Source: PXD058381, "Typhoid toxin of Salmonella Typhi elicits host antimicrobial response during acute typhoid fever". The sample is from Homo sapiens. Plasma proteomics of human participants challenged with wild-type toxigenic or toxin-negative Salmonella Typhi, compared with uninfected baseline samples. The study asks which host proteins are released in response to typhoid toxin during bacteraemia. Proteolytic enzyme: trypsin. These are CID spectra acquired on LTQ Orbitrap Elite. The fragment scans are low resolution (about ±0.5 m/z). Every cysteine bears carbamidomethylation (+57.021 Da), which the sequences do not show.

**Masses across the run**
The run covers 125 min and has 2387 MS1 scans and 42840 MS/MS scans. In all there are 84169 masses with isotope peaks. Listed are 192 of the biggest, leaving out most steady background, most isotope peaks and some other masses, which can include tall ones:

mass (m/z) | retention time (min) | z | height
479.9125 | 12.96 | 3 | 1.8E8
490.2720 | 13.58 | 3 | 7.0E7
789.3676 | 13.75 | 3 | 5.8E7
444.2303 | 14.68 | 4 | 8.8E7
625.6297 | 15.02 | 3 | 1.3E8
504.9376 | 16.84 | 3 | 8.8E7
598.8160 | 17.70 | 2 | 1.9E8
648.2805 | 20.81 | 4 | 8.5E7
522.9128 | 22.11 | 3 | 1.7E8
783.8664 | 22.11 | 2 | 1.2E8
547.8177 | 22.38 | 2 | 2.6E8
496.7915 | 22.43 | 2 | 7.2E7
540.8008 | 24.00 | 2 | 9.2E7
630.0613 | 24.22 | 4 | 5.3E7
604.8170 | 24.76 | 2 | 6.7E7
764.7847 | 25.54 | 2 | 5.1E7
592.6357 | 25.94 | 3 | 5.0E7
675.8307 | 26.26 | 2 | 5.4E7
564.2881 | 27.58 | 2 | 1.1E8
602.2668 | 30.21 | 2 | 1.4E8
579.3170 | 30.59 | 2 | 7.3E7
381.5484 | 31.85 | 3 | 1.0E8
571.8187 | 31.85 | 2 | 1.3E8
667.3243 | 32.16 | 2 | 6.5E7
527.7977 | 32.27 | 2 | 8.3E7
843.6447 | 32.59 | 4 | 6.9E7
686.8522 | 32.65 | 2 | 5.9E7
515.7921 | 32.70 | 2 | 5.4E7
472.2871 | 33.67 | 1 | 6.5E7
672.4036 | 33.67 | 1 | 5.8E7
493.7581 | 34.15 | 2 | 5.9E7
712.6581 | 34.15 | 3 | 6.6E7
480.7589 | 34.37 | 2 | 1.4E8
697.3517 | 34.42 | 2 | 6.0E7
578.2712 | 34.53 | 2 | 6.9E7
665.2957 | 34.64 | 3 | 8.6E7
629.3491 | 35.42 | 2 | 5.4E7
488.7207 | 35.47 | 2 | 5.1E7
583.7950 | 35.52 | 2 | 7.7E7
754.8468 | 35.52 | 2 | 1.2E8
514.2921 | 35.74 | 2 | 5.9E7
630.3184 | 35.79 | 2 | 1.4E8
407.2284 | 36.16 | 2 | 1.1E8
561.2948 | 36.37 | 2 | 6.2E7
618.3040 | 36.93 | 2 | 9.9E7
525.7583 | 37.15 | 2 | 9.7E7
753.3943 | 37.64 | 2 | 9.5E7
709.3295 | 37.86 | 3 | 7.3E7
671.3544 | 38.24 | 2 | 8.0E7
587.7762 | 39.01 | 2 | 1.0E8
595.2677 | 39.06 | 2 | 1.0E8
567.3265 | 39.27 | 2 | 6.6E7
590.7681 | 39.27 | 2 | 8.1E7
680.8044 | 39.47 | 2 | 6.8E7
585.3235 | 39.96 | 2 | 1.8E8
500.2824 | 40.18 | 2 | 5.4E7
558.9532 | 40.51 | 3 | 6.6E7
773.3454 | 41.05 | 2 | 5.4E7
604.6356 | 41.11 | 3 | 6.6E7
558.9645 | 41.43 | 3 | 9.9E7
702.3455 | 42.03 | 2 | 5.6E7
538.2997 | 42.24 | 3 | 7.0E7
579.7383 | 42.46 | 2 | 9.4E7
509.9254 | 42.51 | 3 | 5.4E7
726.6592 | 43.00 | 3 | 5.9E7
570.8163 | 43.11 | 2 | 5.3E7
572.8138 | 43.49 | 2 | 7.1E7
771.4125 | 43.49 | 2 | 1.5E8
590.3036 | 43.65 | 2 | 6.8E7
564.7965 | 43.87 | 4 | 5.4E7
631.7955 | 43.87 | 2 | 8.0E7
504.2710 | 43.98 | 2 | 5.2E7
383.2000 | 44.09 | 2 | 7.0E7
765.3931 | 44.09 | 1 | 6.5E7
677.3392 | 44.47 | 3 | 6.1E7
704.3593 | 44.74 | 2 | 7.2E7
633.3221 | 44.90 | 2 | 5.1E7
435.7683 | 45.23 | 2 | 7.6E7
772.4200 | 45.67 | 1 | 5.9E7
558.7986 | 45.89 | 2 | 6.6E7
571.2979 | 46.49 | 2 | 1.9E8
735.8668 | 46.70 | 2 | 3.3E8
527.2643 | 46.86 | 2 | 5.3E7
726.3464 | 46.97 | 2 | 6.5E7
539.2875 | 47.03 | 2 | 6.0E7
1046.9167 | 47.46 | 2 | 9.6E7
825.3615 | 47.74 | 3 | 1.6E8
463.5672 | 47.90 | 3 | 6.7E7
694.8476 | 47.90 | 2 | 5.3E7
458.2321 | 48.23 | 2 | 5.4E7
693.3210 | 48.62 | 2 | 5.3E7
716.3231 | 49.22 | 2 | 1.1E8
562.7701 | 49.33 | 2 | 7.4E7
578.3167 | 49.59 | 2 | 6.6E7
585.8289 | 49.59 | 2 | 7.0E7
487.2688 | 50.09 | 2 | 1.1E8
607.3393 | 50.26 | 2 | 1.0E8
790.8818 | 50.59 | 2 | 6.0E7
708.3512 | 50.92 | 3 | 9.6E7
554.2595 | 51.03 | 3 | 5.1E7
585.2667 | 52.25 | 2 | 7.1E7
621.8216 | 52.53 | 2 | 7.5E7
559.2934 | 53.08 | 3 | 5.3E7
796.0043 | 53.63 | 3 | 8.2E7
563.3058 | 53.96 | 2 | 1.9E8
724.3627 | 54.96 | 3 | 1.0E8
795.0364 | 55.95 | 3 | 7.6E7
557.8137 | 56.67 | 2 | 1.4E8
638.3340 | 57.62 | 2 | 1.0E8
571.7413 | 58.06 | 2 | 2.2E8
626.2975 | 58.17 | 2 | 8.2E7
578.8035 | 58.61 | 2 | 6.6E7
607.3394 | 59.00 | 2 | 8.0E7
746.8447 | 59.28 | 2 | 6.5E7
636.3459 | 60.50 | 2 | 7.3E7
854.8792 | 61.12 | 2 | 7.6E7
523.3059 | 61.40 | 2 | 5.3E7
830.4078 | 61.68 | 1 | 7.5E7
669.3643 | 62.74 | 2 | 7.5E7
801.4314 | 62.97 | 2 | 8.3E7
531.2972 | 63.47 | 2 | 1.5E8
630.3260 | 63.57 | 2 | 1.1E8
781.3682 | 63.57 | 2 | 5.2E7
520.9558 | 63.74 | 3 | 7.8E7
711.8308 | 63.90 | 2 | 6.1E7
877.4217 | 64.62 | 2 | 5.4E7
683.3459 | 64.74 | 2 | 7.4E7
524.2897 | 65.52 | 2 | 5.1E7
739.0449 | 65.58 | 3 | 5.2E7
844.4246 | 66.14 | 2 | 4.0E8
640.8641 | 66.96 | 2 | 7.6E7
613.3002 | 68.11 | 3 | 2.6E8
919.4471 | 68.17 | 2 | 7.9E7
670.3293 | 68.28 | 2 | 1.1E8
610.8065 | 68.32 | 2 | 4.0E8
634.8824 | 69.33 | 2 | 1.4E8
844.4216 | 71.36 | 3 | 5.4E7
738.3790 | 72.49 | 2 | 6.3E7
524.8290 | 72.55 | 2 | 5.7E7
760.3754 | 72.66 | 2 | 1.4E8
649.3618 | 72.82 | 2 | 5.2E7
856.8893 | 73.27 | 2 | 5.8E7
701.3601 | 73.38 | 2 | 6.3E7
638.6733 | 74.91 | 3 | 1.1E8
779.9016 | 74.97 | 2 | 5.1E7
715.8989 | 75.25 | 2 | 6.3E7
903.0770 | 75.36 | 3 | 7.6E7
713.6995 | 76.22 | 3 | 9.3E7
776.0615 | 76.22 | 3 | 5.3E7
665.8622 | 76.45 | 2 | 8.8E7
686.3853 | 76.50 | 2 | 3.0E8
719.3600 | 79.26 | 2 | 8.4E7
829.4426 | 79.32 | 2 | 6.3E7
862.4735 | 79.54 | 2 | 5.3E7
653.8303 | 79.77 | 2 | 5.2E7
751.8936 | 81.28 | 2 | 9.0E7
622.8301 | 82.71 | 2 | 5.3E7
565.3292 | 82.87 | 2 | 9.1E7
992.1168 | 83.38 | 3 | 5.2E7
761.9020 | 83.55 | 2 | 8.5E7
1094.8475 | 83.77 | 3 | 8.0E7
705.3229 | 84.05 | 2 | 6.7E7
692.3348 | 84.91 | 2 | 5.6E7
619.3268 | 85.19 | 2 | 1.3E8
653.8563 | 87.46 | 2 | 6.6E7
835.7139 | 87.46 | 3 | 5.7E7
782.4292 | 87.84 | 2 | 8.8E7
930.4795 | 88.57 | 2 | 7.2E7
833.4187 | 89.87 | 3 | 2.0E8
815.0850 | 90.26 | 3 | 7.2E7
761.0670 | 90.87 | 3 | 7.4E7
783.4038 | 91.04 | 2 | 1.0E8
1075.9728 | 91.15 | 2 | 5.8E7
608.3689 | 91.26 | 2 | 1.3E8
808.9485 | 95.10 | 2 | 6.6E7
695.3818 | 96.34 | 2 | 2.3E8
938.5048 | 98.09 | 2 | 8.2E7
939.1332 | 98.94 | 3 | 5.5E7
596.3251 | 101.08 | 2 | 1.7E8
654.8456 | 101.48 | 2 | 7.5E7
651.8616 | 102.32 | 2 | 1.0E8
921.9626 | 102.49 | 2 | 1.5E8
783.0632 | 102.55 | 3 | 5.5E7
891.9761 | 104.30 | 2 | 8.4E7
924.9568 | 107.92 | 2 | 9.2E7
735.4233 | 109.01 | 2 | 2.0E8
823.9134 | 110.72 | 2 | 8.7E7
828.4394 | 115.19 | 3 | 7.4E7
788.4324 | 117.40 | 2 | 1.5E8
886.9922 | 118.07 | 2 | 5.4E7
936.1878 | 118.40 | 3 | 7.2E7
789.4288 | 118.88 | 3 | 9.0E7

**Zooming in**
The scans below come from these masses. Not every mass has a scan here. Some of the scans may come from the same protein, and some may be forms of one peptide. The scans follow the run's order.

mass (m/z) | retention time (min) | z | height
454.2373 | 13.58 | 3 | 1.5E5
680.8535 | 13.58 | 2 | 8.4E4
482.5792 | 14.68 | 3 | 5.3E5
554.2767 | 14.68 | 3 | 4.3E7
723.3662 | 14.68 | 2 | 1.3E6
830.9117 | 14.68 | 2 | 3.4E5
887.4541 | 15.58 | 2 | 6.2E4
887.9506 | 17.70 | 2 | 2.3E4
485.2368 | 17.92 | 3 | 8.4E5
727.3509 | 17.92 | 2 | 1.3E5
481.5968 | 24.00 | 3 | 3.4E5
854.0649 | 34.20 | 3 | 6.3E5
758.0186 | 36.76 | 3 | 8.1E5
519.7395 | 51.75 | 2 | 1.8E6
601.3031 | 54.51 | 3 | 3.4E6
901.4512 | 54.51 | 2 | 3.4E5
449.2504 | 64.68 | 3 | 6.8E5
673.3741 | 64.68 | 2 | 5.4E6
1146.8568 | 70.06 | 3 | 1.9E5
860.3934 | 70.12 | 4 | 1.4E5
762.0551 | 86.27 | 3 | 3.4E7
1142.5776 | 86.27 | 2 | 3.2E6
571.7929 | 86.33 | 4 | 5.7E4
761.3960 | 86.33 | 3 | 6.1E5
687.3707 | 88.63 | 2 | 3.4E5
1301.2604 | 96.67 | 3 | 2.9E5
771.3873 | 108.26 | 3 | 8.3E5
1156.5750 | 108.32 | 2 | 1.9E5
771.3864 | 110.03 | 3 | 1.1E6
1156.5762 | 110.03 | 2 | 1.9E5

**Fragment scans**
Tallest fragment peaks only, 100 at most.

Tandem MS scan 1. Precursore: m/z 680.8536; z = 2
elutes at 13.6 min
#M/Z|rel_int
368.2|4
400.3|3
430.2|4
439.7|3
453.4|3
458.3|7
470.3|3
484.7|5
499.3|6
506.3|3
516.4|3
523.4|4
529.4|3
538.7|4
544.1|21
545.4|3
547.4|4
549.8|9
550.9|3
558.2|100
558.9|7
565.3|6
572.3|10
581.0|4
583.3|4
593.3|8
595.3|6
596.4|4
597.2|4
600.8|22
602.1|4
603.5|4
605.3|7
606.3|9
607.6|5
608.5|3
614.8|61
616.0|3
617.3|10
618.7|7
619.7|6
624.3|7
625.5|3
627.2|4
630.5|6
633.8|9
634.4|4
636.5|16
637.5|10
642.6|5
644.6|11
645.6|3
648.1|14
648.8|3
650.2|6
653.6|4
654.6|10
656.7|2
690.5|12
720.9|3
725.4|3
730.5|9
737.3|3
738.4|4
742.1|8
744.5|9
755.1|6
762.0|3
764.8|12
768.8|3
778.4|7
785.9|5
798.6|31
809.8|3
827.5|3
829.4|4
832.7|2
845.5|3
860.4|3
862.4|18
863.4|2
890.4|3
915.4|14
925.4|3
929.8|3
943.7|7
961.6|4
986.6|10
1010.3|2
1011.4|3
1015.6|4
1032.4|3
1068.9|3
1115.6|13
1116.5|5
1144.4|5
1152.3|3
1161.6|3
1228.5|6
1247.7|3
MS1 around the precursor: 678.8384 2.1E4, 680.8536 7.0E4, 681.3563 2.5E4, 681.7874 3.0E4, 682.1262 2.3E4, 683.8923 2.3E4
Peak assignments:
- 558.2: b11++
- 614.8: b12++
- 862.4: y8
- 636.5: b6
- 915.4: b9
- 1115.6: b11
- 690.5: b7-NH3
- 654.6: y6
- 986.6: b10
- 778.4: b8
- 499.3: b5
- 1116.5: b11 isotope
- 583.3: y5
- 961.6: y9
- 845.5: y8-NH3
- 1247.7: y12
- 400.3: b4
- 725.4: y7
- 863.4: y8 isotope
Possible identities: {"ISQAVHAAHAEIN": "99%"}

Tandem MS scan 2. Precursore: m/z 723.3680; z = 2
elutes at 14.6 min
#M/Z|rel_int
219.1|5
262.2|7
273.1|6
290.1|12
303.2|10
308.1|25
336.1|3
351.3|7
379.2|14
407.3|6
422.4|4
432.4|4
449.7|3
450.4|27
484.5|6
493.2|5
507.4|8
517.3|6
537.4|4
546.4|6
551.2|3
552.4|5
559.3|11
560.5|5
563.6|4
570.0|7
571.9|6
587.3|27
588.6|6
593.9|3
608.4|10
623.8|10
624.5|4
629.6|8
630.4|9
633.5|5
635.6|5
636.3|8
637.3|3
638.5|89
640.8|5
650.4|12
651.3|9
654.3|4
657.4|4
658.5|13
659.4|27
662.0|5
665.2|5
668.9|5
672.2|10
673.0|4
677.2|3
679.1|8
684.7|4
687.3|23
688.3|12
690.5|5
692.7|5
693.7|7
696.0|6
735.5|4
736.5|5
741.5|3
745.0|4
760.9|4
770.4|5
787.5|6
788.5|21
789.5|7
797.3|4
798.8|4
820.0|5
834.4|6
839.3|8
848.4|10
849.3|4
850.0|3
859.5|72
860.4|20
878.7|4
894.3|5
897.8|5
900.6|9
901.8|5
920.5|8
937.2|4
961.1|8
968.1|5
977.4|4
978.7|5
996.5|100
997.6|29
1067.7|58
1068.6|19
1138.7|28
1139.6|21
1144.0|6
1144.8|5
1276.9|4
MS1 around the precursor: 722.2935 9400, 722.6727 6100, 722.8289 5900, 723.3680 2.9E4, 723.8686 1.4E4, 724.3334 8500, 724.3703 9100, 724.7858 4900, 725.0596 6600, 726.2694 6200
Peak assignments:
- 996.5: y9
- 638.5: y12++
- 859.5: y8
- 1067.7: y10
- 1138.7: y11
- 659.4: y6
- 450.4: b5
- 587.3: b6
- 308.1: b3
- 788.5: y7
- 1139.6: y11 isotope
- 860.4: y8 isotope
- 1068.6: y10 isotope
- 379.2: b4
- 658.5: b7
- 290.1: b3-H2O
- 559.3: a6
- 303.2: y3
- 900.6: b9
- 636.3: b13++
- 351.3: a4
- 789.5: y7 isotope
- 546.4: y5
- 787.5: b8
- 422.4: a5
Possible identities: {"AVHAAHAEINEAGR": "99%"}

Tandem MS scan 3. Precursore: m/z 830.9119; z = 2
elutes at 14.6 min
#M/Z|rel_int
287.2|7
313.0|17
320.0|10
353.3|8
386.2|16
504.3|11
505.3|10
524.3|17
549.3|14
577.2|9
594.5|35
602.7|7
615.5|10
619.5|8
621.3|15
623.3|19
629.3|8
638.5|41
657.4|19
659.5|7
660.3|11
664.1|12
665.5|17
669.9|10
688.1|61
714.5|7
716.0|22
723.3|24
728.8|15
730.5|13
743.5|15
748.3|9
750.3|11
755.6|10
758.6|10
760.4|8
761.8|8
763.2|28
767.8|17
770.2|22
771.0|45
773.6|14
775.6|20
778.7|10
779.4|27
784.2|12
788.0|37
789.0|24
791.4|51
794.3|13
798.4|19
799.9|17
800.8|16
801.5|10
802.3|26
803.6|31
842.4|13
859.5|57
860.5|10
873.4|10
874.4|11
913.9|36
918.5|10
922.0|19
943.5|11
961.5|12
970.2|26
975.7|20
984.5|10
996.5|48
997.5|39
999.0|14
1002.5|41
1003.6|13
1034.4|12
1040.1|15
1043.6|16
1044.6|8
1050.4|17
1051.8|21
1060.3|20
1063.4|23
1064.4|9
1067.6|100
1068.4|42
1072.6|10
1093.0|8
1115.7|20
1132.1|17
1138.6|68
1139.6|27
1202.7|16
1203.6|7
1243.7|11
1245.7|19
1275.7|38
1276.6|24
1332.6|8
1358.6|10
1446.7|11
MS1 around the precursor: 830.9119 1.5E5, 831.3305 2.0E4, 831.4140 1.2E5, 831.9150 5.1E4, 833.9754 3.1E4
Against scan 2, the neutral mass is about 215.09 Da heavier. The two peak together, so the shorter may have broken off the longer in the ion source. Recurring here: scan 2's y6, y8, y9, y10, y11 and y12++. Moved by the same mass: that scan's b4 to 594.5 (b6 here), b5 to 665.5 (b7 here), b6 to 802.3 (b8 here), b7 to 873.4 (b9 here), b8 to 1002.5 (b10 here).
Peak assignments:
- 1067.6: y10
- 1138.6: y11
- 688.1: y13++
- 859.5: y8
- 996.5: y9
- 638.5: y12++
- 1002.5: b10
- 997.5: y9 isotope
- 1275.7: y12
- 594.5: b6
- 1139.6: y11 isotope
- 802.3: b8
- 1276.6: y12 isotope
- 1115.7: b11
- 665.5: b7
- 386.2: b4
- 842.4: y8-NH3
- 1003.6: b10 isotope
- 984.5: b10-H2O
- 860.5: y8 isotope
- 873.4: b9
- 1358.6: b13
- 577.2: b6-NH3
- 659.5: y6
- 287.2: b3
- 714.5: y14-H2O++
Possible identities: {"SQAVHAAHAEINEAGR": "99%"}

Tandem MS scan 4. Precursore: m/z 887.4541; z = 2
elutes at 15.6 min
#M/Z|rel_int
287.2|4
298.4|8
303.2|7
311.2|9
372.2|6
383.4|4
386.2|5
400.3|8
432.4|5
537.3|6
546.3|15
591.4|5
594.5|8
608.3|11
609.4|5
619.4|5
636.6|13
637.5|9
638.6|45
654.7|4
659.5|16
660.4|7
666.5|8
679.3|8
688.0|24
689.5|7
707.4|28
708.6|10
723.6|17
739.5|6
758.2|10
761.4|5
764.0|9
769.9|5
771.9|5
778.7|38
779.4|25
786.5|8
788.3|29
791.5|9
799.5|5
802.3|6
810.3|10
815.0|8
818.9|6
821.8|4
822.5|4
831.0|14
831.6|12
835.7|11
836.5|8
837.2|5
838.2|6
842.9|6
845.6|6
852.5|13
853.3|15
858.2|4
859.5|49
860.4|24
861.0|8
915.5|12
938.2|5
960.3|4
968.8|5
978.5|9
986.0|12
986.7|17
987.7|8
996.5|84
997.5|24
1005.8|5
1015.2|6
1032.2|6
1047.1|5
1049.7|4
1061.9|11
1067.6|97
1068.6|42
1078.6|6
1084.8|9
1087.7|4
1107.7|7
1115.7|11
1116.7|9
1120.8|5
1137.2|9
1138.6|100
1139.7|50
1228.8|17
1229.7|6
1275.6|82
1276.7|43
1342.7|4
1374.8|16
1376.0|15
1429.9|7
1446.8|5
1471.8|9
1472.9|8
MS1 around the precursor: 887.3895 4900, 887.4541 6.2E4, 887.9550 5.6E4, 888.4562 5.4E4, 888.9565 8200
Relative to scan 3, this peptide measures about 113.08 Da heavier. Recurring here: that scan's y6, y8, y9, y10, y11, y12, y12++ and y13++. Moved by the same mass: that scan's b3 to 400.3 (b4 here), b6 to 707.4 (b7 here), b7 to 778.7 (b8 here), b8 to 915.5 (b9 here), b9 to 986.7 (b10 here).
Peak assignments:
- 1138.6: y11
- 1067.6: y10
- 996.5: y9
- 1275.6: y12
- 1139.7: y11 isotope
- 859.5: y8
- 638.6: y12++
- 1276.7: y12 isotope
- 1068.6: y10 isotope
- 778.7: b8
- 707.4: b7
- 860.4: y8 isotope
- 997.5: y9 isotope
- 688.0: y13++
- 723.6: y14++
- 986.7: b10
- 1228.8: b12
- 659.5: y6
- 1374.8: y13
- 1376.0: y13 isotope
- 546.3: y5
- 831.0: y16++
- 636.6: b6
- 915.5: b9
- 1115.7: b11
- 608.3: a6
- 708.6: b7 isotope
- 1471.8: b14
- 1116.7: b11 isotope
- 311.2: b3-H2O
- 987.7: b10 isotope
- 400.3: b4
- 1472.9: b14 isotope
- 660.4: y6 isotope
- 303.2: y3
- 689.5: b7-H2O
- 1229.7: b12 isotope
- 372.2: a4
- 1120.8: y11-H2O
- 619.4: b6-NH3
- 761.4: b8-NH3
- 432.4: y4
- 1342.7: b13
- 383.4: b4-NH3
- 1087.7: a11
- 1049.7: y10-H2O
Possible identities: {"ISQAVHAAHAEINEAGR": "99%"}

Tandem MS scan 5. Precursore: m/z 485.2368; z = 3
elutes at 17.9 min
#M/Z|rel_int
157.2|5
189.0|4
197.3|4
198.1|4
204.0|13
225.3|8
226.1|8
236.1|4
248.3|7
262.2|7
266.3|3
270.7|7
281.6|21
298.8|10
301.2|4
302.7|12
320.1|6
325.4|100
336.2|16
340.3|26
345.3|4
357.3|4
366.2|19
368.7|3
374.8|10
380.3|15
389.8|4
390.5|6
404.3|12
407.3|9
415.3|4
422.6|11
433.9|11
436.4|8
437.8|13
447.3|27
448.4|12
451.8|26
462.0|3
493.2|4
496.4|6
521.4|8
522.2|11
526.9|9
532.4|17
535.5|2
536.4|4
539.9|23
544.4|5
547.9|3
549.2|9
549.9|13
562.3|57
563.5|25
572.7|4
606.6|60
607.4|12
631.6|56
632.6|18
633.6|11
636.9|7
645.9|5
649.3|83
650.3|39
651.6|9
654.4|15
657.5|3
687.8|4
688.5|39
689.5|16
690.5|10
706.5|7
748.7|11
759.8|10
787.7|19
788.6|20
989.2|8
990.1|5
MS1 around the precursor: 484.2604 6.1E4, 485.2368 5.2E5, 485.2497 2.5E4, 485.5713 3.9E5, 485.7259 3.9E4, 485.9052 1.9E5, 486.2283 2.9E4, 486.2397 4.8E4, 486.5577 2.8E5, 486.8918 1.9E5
Peak assignments:
- 325.4: b5++ or y5++
- 649.3: y5 or b5
- 606.6: y10++
- 562.3: y4
- 447.3: y3
- 563.5: y4 isotope
- 281.6: y4++
- 437.8: b8-H2O++
- 374.8: y6++
- 549.2: y9++
- 706.5: b6
- 266.3: y2-H2O
Possible identities: {"ELDKYGVSDYHK": "99%"}

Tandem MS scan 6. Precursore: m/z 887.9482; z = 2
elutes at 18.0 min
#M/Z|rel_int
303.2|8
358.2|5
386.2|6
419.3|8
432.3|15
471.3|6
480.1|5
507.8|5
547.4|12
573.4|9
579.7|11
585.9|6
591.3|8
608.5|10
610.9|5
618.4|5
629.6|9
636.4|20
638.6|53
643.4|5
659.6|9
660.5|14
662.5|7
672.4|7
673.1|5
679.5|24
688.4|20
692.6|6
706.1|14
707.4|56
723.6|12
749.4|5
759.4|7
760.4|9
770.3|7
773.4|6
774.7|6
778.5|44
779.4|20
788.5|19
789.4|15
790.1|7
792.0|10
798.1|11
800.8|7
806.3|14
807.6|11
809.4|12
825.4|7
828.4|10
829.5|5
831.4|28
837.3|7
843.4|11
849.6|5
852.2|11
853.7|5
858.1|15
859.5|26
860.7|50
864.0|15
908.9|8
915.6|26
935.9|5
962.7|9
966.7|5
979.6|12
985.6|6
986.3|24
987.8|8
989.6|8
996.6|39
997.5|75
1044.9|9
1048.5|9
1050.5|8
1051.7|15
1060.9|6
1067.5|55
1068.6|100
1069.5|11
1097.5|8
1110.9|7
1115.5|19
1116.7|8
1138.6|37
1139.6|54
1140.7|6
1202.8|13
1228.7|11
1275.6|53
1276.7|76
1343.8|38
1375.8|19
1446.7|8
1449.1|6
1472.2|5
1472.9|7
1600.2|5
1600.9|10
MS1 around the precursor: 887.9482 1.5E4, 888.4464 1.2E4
Relative to scan 4, this peptide measures about 0.99 Da heavier. Recurring here: that scan's b8, b9, b12, y3, y4, y12++, y13++ and y16++.
Peak assignments:
- 1068.6: y10
- 1276.7: y12
- 997.5: y9
- 707.4: b7
- 1139.6: y11
- 638.6: y12++
- 860.7: y8
- 778.5: b8
- 1343.8: b13
- 831.4: y16++
- 915.6: b9
- 679.5: a7 or y13-H2O++
- 688.4: y13++
- 636.4: b6
- 779.4: b8 isotope
- 1375.8: y13
- 432.3: y4
- 789.4: y7
- 660.5: y6
- 979.6: y9-H2O
- 547.4: y5
- 843.4: y8-NH3
- 1069.5: y10 isotope
- 1228.7: b12
- 1600.9: b16
- 608.5: a6
- 760.4: b8-H2O
- 303.2: y3
- 1050.5: y10-H2O
- 1097.5: b11-H2O
- 1446.7: y14
- 672.4: b13++
- 1472.9: b14
- 1140.7: y11 isotope
- 471.3: a5
- 618.4: b6-H2O
- 643.4: y6-NH3
Possible identities: {"ISQAVHAAHAEIN(deam)EAGR": "99%"}

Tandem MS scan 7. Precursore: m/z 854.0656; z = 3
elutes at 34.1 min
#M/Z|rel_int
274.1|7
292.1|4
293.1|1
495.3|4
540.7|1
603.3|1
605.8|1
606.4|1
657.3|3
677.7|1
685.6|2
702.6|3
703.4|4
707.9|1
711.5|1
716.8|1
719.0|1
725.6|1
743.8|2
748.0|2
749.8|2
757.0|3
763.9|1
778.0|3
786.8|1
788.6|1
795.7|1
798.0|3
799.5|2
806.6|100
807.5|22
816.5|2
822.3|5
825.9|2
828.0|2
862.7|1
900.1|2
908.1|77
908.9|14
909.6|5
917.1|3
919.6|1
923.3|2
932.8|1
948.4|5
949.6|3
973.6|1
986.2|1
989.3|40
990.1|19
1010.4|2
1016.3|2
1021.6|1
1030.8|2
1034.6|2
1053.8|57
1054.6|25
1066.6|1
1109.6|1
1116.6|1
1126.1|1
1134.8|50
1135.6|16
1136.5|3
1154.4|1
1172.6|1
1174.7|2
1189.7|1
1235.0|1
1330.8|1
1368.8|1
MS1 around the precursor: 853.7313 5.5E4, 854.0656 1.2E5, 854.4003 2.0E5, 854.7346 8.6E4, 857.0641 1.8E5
Peak assignments: no assignments
Possible identities: no peptide assigned

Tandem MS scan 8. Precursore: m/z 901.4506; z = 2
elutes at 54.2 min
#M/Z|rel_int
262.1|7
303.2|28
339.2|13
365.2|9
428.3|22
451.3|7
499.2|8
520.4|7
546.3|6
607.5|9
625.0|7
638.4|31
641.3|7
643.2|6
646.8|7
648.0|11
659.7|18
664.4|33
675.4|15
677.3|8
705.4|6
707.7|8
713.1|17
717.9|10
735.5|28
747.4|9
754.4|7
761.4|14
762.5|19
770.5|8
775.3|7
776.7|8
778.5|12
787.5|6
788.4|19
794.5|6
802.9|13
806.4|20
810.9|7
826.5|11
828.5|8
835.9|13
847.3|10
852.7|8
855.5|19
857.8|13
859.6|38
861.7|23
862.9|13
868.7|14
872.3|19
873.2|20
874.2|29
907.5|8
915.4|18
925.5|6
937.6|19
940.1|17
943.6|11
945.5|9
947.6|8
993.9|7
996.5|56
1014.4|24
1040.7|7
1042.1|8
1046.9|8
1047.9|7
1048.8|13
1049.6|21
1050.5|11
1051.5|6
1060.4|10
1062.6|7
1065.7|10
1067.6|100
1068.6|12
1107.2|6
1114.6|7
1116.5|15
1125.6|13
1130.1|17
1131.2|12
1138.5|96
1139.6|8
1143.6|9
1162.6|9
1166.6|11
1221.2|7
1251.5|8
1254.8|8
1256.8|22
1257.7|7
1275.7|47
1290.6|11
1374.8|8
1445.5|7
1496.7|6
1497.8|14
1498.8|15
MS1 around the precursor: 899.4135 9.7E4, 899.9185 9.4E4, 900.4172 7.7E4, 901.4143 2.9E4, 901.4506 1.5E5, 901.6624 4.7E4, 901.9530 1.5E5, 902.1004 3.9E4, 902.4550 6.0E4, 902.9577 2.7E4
Compared with scan 4, the neutral mass is about 27.99 Da heavier. Recurring here: that scan's y6, y8, y9, y10, y11, y12, y12++ and y13. Moved by the same mass: scan 4's b4 to 428.3, b6 to 664.4, b7 to 735.5, b8 to 806.4, b9 to 943.6.
Peak assignments:
- 1067.6: y10
- 1138.5: y11
- 996.5: y9
- 1275.7: y12
- 859.6: y8
- 664.4: b6
- 638.4: y12++
- 735.5: b7
- 303.2: y3
- 1014.4: b10
- 1256.8: b12
- 428.3: b4
- 1049.6: y10-H2O
- 806.4: b8
- 788.4: y7
- 659.7: y6
- 1125.6: b11-H2O
- 339.2: b3-H2O
- 1068.6: y10 isotope
- 1050.5: y10-H2O isotope
- 943.6: b9
- 1143.6: b11
- 1139.6: y11 isotope
- 770.5: y7-H2O
- 1374.8: y13
- 641.3: y6-H2O
- 787.5: y15++
- 925.5: b9-H2O
- 546.3: y5
Possible identities: {"(fo)-ISQAVHAAHAEINEAGR": "85%", "another sequence or form": "15%"}

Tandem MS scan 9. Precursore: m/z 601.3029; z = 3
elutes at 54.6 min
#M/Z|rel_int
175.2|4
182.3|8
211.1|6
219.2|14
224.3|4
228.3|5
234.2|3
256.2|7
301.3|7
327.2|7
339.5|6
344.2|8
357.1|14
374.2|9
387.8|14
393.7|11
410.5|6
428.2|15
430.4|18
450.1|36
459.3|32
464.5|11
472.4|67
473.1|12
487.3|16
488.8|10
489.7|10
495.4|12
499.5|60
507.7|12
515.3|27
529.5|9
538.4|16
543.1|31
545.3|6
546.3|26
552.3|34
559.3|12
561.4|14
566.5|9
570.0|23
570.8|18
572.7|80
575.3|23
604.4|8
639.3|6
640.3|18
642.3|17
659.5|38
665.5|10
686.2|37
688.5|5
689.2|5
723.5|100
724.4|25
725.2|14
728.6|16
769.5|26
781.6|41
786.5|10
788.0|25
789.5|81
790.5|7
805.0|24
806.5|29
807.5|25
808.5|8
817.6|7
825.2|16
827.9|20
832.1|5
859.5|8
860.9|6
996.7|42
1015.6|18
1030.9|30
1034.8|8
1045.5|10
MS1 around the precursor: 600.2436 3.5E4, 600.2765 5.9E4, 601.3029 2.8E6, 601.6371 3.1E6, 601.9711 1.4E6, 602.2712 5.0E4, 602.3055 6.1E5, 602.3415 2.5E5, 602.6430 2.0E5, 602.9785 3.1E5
The same neutral mass as scan 8, in a different charge state and at about the same time. The peaks in common include that scan's b4, b8, y5, y6, y8 and y9.
Peak assignments:
- 723.5: y14++
- 572.7: b11++
- 472.4: b9++
- 996.7: y9
- 659.5: y6
- 686.2: b13++
- 459.3: y13+++
- 806.5: b8
- 546.3: y5
- 570.0: y11++
- 430.4: y8++
- 642.3: y6-NH3
- 428.2: b4
- 507.7: b10++
- 859.5: y8
- 211.1: b2-H2O
- 175.2: y1
Possible identities: {"(fo)-ISQAVHAAHAEINEAGR": "85%", "another sequence or form": "15%"}

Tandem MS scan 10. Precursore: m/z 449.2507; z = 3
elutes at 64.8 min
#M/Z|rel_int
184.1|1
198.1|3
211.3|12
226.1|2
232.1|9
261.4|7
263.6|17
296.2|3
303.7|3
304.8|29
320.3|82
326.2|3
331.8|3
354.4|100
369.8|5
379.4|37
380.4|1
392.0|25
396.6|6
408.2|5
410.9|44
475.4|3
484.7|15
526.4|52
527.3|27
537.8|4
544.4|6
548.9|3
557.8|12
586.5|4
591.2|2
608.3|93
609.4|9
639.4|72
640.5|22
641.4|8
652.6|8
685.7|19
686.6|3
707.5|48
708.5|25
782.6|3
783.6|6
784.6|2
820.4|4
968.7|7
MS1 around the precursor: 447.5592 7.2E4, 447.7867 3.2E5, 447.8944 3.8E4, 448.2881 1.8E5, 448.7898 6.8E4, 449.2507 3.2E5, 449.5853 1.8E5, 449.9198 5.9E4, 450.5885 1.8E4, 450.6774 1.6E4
Peak assignments:
- 354.4: b7++
- 608.3: b6
- 320.3: y5++
- 639.4: y5
- 526.4: y4
- 707.5: b7
- 410.9: b8++
- 379.4: y3
- 304.8: b6++
- 708.5: b7 isotope
- 640.5: y5 isotope
- 263.6: y4++
- 484.7: b9++
- 557.8: b10++
- 232.1: y2
- 609.4: b6 isotope
- 369.8: y6++
- 820.4: b8
- 586.5: b11++
- 475.4: b9-H2O++
- 380.4: y3 isotope
Possible identities: {"HIATNAVLFFGR": "99%"}

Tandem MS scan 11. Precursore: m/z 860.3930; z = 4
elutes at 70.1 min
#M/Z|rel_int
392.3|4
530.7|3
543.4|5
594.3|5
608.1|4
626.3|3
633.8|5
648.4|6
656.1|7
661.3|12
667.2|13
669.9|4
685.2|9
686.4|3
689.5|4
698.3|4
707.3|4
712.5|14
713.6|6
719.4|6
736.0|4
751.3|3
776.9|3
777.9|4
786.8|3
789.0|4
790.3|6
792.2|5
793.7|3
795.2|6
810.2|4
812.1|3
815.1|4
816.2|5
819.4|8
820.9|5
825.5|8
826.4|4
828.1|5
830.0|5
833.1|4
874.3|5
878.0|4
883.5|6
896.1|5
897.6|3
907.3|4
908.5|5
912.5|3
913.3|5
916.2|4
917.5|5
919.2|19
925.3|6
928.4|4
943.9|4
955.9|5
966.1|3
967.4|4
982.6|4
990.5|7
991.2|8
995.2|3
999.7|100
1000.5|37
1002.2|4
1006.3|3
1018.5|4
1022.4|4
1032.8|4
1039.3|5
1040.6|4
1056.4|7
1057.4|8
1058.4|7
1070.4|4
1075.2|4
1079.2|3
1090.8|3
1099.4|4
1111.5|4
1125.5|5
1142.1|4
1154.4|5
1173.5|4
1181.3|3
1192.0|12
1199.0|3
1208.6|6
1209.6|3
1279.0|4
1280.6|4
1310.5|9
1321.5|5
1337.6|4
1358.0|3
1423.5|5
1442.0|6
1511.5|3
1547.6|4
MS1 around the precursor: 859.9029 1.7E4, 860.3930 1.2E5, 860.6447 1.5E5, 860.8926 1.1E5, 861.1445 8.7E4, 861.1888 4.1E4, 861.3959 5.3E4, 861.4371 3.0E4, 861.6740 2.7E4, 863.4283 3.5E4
Peak assignments:
- 999.7: y19++
- 919.2: y26+++ or y9
- 712.5: b12-H2O++
- 667.2: b5-H2O
- 1192.0: y23++
- 1310.5: b11-H2O
- 685.2: b5
- 1057.4: b8
- 648.4: y6
- 719.4: y7
- 686.4: b5 isotope
Possible identities: {"IYM(ox)TCPDCPSSIPTDSSNHQVLEAATESLAK": "99%"}

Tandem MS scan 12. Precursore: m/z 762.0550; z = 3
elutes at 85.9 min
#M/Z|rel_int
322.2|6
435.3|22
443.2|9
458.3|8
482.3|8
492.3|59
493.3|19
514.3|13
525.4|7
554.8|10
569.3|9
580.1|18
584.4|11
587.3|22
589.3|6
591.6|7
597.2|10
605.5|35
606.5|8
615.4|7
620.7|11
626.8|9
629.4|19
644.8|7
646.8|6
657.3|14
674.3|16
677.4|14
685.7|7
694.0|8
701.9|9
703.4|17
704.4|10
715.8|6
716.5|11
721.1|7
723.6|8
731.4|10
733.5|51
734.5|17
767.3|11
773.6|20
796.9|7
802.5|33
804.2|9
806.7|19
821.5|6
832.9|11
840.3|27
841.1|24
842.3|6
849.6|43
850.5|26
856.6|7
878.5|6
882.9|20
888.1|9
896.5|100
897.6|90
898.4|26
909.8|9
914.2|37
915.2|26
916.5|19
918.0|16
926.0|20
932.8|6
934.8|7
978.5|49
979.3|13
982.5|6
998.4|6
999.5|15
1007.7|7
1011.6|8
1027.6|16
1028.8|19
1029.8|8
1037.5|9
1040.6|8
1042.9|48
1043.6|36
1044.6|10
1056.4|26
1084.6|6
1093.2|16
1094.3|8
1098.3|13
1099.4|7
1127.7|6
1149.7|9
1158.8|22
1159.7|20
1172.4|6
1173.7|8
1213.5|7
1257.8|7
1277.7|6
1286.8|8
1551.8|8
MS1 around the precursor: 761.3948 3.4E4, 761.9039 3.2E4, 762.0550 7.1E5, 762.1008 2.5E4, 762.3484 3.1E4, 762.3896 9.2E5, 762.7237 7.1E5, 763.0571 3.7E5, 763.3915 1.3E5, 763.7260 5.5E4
Peak assignments:
- 896.5: y7
- 492.3: y4
- 733.5: y6
- 1042.9: y17++
- 849.6: y14++
- 914.2: y15++
- 605.5: y5
- 802.5: b7
- 435.3: y3
- 587.3: b5
- 629.4: b11++
- 493.3: y4 isotope
- 916.5: b16-H2O++
- 580.1: y9++
- 734.5: y6 isotope
- 674.3: b6
- 1027.6: y8
- 1093.2: y18++
- 657.3: b6-NH3
- 716.5: y6-NH3
- 554.8: b10-H2O++
- 888.1: b15-H2O++
- 569.3: b5-H2O
- 1286.8: y10
- 606.5: y5 isotope
- 458.3: b4
- 1551.8: b13
- 1257.8: b11
- 998.4: b9
- 322.2: y2
- 878.5: y7-H2O
Possible identities: {"VTEQESKPVQMMYQIGLFR": "99%"}

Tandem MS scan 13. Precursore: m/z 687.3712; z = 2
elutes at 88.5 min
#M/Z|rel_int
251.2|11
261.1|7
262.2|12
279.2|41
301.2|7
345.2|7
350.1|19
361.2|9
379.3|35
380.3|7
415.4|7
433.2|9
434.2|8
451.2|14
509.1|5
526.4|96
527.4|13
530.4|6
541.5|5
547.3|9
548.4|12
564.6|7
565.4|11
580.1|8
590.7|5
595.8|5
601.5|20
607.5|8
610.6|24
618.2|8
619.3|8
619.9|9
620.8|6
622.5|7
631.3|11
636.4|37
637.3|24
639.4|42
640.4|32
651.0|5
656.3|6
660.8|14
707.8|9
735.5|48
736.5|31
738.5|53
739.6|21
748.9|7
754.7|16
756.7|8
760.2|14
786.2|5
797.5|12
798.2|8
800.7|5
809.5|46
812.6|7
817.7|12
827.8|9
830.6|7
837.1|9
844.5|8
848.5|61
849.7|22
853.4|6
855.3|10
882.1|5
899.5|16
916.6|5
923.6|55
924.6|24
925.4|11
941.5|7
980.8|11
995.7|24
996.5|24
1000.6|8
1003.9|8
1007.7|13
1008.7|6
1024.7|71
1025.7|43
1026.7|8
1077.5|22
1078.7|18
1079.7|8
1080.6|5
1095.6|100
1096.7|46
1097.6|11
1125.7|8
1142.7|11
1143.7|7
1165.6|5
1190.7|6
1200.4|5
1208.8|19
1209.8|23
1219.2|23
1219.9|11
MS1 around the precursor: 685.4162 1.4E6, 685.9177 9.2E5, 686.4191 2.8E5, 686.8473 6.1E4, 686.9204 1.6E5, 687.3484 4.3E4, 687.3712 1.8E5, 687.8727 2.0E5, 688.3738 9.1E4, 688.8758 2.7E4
Against scan 10, the neutral mass is about 28.00 Da heavier. Recurring here: scan 10's y3, y4 and y5. Moved by the same mass: scan 10's b6 to 636.4, b7 to 735.5, b8 to 848.5.
Peak assignments:
- 1095.6: y10
- 526.4: y4
- 1024.7: y9
- 848.5: b8
- 923.6: y8
- 738.5: y6
- 735.5: b7
- 809.5: y7
- 1096.7: y10 isotope
- 1025.7: y9 isotope
- 639.4: y5
- 279.2: b2
- 636.4: b6
- 379.3: y3
- 995.7: b9
- 924.6: y8 isotope
- 849.7: b8 isotope
- 739.6: y6 isotope
- 1208.8: y11
- 451.2: b4
- 527.4: y4 isotope
- 548.4: y10++ or b5-NH3
- 251.2: a2
- 1142.7: b10
- 565.4: b5
- 433.2: b4-H2O
- 547.3: b5-H2O
- 1125.7: b10-NH3
- 1143.7: b10 isotope
- 622.5: y5-NH3
- 380.3: y3 isotope
- 830.6: b8-H2O
- 261.1: b2-H2O
- 1190.7: y11-H2O
Possible identities: {"(fo)-HIATNAVLFFGR": "85%", "another sequence or form": "15%"}

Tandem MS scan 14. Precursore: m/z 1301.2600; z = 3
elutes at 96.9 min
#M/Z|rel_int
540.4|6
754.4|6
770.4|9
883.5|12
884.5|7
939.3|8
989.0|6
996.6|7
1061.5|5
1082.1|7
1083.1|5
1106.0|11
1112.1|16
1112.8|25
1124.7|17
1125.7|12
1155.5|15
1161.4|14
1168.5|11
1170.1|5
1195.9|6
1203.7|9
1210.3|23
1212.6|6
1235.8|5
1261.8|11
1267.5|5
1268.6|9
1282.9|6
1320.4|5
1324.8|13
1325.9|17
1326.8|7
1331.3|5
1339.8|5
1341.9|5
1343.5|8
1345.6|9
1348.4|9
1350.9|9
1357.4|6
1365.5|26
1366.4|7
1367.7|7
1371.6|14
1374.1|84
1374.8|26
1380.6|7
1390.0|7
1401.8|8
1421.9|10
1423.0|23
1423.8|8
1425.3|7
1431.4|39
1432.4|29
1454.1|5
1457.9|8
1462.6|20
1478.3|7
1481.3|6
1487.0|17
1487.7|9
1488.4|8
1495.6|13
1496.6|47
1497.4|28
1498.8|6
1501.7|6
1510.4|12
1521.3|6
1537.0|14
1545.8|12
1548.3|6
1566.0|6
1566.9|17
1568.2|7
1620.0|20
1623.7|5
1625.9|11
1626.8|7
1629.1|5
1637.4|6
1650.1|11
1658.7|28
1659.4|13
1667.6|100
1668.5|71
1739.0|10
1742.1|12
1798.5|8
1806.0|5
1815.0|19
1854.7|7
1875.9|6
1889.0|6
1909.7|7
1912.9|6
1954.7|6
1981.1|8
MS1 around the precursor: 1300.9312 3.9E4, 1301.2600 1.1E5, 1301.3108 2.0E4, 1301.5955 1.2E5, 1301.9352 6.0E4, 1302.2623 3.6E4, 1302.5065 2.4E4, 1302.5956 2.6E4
Peak assignments:
- 1667.6: y30++
- 1374.1: y25++
- 1496.6: y13
- 1431.4: y26++
- 1497.4: y13 isotope
- 1124.7: y9 or y20++
- 1112.1: y30+++
- 1155.5: b9
- 1495.6: y27++
- 1324.8: y11
- 883.5: y7
- 1625.9: y14
- 1168.5: y21++
- 1739.0: y15
- 1345.6: y24++
- 770.4: y6
- 996.6: y8
- 1626.8: y14 isotope
- 884.5: y7 isotope
- 989.0: y17++
- 1875.9: y16
- 1212.6: b10
- 1339.8: b24++
Possible identities: {"LCFFPFVEN(deam)GHSESSGQTHLEGDTVQIICNTGYR as its M+1 isotope": "40%", "LCFFPFVEN(deam)GHSESSGQ(deam)THLEGDTVQIICNTGYR": "40%", "another sequence or form": "20%"}

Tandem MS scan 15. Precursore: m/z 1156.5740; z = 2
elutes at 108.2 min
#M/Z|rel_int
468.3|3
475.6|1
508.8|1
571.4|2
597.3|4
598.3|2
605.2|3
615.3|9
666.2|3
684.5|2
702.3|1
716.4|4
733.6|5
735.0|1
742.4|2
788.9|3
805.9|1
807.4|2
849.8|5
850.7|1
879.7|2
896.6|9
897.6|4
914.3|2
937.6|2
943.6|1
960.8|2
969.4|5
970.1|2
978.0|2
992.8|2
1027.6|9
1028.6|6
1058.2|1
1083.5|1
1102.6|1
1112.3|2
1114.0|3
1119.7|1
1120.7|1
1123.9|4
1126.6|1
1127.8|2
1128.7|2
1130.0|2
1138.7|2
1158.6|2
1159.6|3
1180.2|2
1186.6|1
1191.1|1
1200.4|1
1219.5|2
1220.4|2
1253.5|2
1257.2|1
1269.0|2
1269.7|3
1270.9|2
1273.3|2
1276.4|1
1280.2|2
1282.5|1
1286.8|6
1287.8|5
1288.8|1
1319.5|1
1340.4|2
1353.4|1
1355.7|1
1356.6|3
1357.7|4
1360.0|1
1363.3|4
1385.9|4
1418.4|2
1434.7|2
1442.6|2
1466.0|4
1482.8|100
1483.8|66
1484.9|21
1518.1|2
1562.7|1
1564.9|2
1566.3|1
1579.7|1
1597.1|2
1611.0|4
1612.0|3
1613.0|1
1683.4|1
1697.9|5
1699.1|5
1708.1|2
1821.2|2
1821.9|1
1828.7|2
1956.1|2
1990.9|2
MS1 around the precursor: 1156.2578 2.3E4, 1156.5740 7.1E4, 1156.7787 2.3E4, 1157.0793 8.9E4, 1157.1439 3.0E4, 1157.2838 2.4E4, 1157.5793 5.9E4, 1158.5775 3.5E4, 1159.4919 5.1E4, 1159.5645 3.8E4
Compared with scan 12, the neutral mass is about 27.99 Da heavier. Recurring here: scan 12's y6, y7, y8, y10, y14++ and y15++. Shifted by that mass: scan 12's b5 to 615.3.
Peak assignments:
- 1482.8: y12
- 1483.8: y12 isotope
- 896.6: y7
- 1027.6: y8
- 615.3: b5
- 1286.8: y10
- 1028.6: y8 isotope
- 733.6: y6
- 1697.9: y14
- 849.8: y14++
- 1287.8: y10 isotope
- 1699.1: y14 isotope
- 1385.9: y11
- 1466.0: y12-NH3
- 597.3: b5-H2O
- 897.6: y7 isotope
- 1611.0: y13
- 716.4: y6-NH3
- 1269.7: y10-NH3
- 1612.0: y13 isotope
- 468.3: b4-H2O
- 978.0: y16++
- 1270.9: y10-NH3 isotope
- 1708.1: b14
- 914.3: y15++
Possible identities: {"(fo)-VTEQESKPVQMMYQIGLFR": "85%", "another sequence or form": "15%"}

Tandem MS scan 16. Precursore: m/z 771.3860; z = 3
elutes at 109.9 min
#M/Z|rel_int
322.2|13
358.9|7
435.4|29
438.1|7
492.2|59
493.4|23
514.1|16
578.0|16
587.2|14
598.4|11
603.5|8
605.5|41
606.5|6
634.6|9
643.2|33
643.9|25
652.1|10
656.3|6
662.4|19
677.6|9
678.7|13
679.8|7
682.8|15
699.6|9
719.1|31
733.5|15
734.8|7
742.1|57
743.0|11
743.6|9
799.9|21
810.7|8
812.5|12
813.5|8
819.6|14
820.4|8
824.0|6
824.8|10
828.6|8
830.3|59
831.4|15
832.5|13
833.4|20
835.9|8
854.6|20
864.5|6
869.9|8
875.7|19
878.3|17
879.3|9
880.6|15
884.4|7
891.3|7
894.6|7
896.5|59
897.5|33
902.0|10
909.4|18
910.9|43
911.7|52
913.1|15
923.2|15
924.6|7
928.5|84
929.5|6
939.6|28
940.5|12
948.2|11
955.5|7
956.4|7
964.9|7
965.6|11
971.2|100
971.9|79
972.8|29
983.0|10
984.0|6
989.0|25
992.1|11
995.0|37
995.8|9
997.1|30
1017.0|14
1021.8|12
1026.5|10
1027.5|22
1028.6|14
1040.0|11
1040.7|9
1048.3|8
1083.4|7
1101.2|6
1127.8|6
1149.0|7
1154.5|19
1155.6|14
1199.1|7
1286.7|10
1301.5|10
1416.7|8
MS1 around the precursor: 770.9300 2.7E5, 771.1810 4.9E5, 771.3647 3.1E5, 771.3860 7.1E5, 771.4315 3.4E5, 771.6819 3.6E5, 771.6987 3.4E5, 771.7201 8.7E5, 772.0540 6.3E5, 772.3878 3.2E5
Same neutral mass as scan 15, in a different charge state, but 2 min later. A modification may sit on another residue here, which would move the fragments between the two sites. The peaks in common include that scan's y6, y7, y8 and y10.
Peak assignments:
- 928.5: y15++
- 896.5: y7
- 830.3: b7
- 492.2: y4
- 742.1: y12++
- 910.9: b15++
- 605.5: y5
- 897.5: y7 isotope
- 643.2: b11++
- 435.4: y3
- 939.6: b16++
- 493.4: y4 isotope
- 1027.5: y8
- 854.6: b14++ or y14-H2O++
- 1154.5: b10
- 909.4: b8-H2O
- 578.0: b10++
- 514.1: b9++ or y8++
- 733.5: y6
- 831.4: b7 isotope
- 1155.6: b10 isotope
- 1028.6: y8 isotope
- 587.2: b5
- 322.2: y2
- 992.1: y16++
- 1026.5: b9
- 902.0: b15-H2O++
- 1286.7: y10
- 1416.7: b12
- 656.3: b6-H2O
- 606.5: y5 isotope
Possible identities: {"VTEQESK(fo)PVQMMYQIGLFR": "85%", "another sequence or form": "15%"}

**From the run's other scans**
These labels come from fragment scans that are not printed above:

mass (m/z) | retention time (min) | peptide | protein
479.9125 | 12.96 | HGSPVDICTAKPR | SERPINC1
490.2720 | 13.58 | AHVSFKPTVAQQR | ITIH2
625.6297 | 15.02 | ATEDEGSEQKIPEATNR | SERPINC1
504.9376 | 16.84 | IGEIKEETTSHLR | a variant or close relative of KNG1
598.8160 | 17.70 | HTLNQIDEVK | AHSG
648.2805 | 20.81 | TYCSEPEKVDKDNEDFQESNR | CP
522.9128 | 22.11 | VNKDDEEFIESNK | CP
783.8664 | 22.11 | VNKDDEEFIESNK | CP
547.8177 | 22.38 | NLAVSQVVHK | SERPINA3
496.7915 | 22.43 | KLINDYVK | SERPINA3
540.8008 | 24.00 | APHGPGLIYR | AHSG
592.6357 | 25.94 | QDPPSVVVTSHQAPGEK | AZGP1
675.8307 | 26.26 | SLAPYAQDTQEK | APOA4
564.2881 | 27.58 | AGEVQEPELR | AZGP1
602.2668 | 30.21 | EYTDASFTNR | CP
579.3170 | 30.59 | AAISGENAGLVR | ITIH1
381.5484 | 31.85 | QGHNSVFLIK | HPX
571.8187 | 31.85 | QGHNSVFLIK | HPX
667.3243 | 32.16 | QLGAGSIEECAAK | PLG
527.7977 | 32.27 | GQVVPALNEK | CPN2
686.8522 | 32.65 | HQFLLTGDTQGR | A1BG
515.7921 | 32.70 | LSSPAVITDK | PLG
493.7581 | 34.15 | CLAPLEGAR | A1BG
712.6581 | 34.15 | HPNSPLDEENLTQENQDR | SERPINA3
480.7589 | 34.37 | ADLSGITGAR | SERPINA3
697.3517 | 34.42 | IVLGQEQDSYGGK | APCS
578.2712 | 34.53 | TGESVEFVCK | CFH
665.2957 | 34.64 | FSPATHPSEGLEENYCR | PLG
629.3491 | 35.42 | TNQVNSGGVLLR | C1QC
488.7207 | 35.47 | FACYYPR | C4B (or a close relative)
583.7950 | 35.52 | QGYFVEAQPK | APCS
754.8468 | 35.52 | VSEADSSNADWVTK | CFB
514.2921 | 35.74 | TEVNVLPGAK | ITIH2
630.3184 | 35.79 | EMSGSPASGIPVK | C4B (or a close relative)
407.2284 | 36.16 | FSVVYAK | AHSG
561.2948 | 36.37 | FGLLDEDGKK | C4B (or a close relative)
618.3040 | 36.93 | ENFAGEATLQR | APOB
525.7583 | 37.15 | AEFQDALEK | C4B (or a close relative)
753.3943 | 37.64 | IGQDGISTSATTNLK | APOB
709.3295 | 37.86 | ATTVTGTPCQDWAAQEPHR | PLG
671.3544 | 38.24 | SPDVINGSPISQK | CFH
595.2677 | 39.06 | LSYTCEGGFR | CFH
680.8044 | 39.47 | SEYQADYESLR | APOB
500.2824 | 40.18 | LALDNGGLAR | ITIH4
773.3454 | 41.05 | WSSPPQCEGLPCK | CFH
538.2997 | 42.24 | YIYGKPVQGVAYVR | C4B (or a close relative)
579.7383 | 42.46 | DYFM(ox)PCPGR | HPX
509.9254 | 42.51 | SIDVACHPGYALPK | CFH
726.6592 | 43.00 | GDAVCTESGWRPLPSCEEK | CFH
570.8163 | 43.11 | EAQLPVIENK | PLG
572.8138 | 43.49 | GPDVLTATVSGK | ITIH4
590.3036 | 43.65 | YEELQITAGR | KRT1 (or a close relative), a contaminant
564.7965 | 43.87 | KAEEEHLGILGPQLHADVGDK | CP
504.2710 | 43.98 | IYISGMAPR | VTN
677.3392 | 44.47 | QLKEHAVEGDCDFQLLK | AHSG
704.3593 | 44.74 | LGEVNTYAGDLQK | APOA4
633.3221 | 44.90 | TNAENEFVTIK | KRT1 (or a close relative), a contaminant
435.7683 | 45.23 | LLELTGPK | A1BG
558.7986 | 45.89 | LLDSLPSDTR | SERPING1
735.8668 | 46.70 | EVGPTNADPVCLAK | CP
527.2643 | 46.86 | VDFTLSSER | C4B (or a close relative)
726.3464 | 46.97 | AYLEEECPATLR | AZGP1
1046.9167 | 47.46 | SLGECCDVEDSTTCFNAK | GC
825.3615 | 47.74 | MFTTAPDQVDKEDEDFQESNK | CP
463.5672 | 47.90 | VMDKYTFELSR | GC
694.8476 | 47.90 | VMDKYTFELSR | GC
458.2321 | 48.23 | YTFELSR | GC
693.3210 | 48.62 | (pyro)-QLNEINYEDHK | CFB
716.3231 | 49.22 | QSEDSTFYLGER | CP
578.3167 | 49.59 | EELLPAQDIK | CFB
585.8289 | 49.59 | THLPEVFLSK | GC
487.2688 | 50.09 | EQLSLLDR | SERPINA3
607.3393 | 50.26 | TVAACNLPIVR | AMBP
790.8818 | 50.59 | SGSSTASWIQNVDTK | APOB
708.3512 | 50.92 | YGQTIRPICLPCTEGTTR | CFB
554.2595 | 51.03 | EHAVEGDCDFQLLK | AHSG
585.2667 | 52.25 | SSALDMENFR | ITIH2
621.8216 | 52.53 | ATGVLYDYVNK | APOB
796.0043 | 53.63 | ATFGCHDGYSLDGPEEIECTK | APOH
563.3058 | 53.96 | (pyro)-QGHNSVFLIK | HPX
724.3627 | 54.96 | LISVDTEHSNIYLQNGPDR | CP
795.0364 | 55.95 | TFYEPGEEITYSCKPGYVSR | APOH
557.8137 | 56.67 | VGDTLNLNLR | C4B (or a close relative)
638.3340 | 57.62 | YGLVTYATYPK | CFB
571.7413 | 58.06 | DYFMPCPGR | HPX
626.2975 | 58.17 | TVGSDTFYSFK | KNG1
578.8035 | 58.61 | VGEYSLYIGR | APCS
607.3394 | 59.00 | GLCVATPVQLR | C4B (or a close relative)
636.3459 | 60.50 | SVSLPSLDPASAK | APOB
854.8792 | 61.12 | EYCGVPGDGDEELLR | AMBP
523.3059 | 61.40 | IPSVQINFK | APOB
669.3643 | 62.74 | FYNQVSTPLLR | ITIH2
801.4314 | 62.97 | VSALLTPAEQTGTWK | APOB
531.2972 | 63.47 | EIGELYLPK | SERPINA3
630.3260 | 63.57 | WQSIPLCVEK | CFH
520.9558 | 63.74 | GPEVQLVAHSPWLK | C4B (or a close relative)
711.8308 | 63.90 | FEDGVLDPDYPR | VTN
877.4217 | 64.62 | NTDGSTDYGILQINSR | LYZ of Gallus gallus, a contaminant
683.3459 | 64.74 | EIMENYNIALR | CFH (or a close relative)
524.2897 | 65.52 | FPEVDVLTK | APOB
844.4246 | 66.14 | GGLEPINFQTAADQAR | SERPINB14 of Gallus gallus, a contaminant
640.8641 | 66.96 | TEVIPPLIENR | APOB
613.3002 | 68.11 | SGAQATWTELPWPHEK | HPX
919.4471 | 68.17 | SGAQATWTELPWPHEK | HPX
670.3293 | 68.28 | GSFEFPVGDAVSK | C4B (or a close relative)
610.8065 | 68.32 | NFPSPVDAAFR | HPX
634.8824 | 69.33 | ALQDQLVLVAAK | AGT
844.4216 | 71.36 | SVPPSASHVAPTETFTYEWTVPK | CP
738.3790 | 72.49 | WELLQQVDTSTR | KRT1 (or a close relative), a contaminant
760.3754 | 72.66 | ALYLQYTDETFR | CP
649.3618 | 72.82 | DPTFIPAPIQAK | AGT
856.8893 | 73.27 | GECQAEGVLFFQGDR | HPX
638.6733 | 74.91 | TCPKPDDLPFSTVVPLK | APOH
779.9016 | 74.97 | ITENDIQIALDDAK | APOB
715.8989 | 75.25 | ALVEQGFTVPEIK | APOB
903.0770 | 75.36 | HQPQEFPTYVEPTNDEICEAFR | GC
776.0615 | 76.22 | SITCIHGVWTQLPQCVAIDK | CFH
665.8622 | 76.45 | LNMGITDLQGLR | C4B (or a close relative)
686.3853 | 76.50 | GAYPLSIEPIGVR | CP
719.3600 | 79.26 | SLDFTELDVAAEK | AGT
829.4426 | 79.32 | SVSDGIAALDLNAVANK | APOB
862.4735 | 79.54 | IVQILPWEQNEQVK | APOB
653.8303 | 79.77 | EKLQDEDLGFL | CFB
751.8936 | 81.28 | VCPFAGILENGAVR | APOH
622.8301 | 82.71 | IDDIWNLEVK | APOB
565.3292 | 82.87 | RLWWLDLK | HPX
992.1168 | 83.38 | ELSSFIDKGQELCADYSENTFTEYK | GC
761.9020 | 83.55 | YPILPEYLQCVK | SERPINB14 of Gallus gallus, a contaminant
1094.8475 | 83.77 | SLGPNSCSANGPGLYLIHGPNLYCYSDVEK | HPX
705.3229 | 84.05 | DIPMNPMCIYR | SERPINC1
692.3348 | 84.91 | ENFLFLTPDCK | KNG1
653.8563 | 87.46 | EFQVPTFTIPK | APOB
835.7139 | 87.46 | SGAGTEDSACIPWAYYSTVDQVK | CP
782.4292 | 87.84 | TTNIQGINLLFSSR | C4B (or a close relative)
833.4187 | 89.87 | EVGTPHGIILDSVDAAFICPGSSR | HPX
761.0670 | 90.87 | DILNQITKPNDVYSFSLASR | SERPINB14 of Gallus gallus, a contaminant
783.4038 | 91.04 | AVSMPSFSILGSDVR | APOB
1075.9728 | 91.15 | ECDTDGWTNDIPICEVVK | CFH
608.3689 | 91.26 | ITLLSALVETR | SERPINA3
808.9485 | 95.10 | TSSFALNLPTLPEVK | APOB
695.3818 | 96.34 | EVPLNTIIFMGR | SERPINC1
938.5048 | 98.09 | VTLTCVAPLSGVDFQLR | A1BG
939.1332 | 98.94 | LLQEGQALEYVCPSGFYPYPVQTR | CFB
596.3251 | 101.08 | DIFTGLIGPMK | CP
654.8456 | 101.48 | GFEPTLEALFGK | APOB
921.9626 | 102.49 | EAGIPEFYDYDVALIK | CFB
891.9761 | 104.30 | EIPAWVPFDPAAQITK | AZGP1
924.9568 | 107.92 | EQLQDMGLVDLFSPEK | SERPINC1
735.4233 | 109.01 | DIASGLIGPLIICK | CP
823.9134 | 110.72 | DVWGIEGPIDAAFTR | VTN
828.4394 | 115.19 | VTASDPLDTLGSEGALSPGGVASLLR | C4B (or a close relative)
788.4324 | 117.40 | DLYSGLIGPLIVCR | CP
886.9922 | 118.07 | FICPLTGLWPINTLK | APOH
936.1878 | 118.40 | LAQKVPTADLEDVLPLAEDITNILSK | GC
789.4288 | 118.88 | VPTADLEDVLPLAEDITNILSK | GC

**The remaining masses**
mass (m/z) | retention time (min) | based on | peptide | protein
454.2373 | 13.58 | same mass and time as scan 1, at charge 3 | ISQAVHAAHAEIN | SERPINB14 of Gallus gallus, a contaminant
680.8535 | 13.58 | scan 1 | ISQAVHAAHAEIN | SERPINB14 of Gallus gallus, a contaminant
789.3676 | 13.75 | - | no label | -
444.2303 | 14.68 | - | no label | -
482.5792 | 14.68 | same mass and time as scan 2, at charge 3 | AVHAAHAEINEAGR | SERPINB14 of Gallus gallus, a contaminant
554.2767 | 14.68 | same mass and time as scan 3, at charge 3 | SQAVHAAHAEINEAGR | SERPINB14 of Gallus gallus, a contaminant
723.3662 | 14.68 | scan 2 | AVHAAHAEINEAGR | SERPINB14 of Gallus gallus, a contaminant
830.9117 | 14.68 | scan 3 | SQAVHAAHAEINEAGR | SERPINB14 of Gallus gallus, a contaminant
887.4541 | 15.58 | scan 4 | ISQAVHAAHAEINEAGR | SERPINB14 of Gallus gallus, a contaminant
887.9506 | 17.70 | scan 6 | ISQAVHAAHAEIN(deam)EAGR | SERPINB14 of Gallus gallus, a contaminant
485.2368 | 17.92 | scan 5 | ELDKYGVSDYHK | spg of Streptococcus sp., a contaminant
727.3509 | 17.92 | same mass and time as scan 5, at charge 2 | ELDKYGVSDYHK | spg of Streptococcus sp., a contaminant
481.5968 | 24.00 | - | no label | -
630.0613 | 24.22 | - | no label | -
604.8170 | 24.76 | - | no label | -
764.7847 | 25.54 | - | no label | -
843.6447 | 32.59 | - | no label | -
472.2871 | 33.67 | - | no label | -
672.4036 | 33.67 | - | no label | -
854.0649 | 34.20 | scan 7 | no label | -
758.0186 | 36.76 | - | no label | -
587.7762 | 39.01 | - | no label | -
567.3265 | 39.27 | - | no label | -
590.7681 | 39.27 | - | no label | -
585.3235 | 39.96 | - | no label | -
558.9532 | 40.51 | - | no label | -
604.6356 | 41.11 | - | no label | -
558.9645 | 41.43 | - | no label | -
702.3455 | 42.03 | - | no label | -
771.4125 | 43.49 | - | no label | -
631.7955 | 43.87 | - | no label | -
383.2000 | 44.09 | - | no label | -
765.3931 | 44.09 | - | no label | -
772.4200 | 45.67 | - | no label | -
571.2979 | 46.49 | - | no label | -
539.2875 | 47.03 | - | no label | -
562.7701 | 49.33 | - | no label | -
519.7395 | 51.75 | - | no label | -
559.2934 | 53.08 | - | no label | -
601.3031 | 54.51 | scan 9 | (fo)-ISQAVHAAHAEINEAGR | SERPINB14 of Gallus gallus, a contaminant
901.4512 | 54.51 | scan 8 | (fo)-ISQAVHAAHAEINEAGR | SERPINB14 of Gallus gallus, a contaminant
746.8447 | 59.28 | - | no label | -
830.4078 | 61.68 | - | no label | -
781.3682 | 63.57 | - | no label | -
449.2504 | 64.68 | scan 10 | HIATNAVLFFGR | SERPINB14 of Gallus gallus, a contaminant
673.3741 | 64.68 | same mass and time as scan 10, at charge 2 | HIATNAVLFFGR | SERPINB14 of Gallus gallus, a contaminant
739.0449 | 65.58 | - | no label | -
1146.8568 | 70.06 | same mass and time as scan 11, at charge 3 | IYM(ox)TCPDCPSSIPTDSSNHQVLEAATESLAK | FETUB
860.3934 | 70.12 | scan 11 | IYM(ox)TCPDCPSSIPTDSSNHQVLEAATESLAK | FETUB
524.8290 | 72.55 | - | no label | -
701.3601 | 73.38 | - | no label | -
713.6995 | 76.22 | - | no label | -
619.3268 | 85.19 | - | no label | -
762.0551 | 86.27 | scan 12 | VTEQESKPVQMMYQIGLFR | SERPINB14 of Gallus gallus, a contaminant
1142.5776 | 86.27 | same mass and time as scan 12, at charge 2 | VTEQESKPVQMMYQIGLFR | SERPINB14 of Gallus gallus, a contaminant
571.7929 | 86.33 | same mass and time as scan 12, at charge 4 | VTEQESKPVQMMYQIGLFR | SERPINB14 of Gallus gallus, a contaminant
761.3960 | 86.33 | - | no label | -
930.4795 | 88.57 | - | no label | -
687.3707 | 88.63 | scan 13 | (fo)-HIATNAVLFFGR | SERPINB14 of Gallus gallus, a contaminant
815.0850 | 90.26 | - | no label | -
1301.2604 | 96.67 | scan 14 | LCFFPFVEN(deam)GHSESSGQTHLEGDTVQIICNTGYR as its M+1 isotope (only a guess) | CFHR1 (or a close relative), if the peptide is right
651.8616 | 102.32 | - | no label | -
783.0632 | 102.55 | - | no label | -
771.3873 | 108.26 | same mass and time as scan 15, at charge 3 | (fo)-VTEQESKPVQMMYQIGLFR | SERPINB14 of Gallus gallus, a contaminant
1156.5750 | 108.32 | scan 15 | (fo)-VTEQESKPVQMMYQIGLFR | SERPINB14 of Gallus gallus, a contaminant
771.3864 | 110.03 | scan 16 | VTEQESK(fo)PVQMMYQIGLFR | SERPINB14 of Gallus gallus, a contaminant
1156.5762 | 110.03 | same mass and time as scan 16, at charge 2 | VTEQESK(fo)PVQMMYQIGLFR | SERPINB14 of Gallus gallus, a contaminant

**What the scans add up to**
- Scans 1, 2, 3, 4, 6, 8, 9, 10, 12, 13, 15 and 16: 6 peptides of Ovalbumin (SERPINB14, P01012, Gallus gallus), a common contaminant. These scans cover residues 201-219, 324-340 and 371-382 of its 386 residues.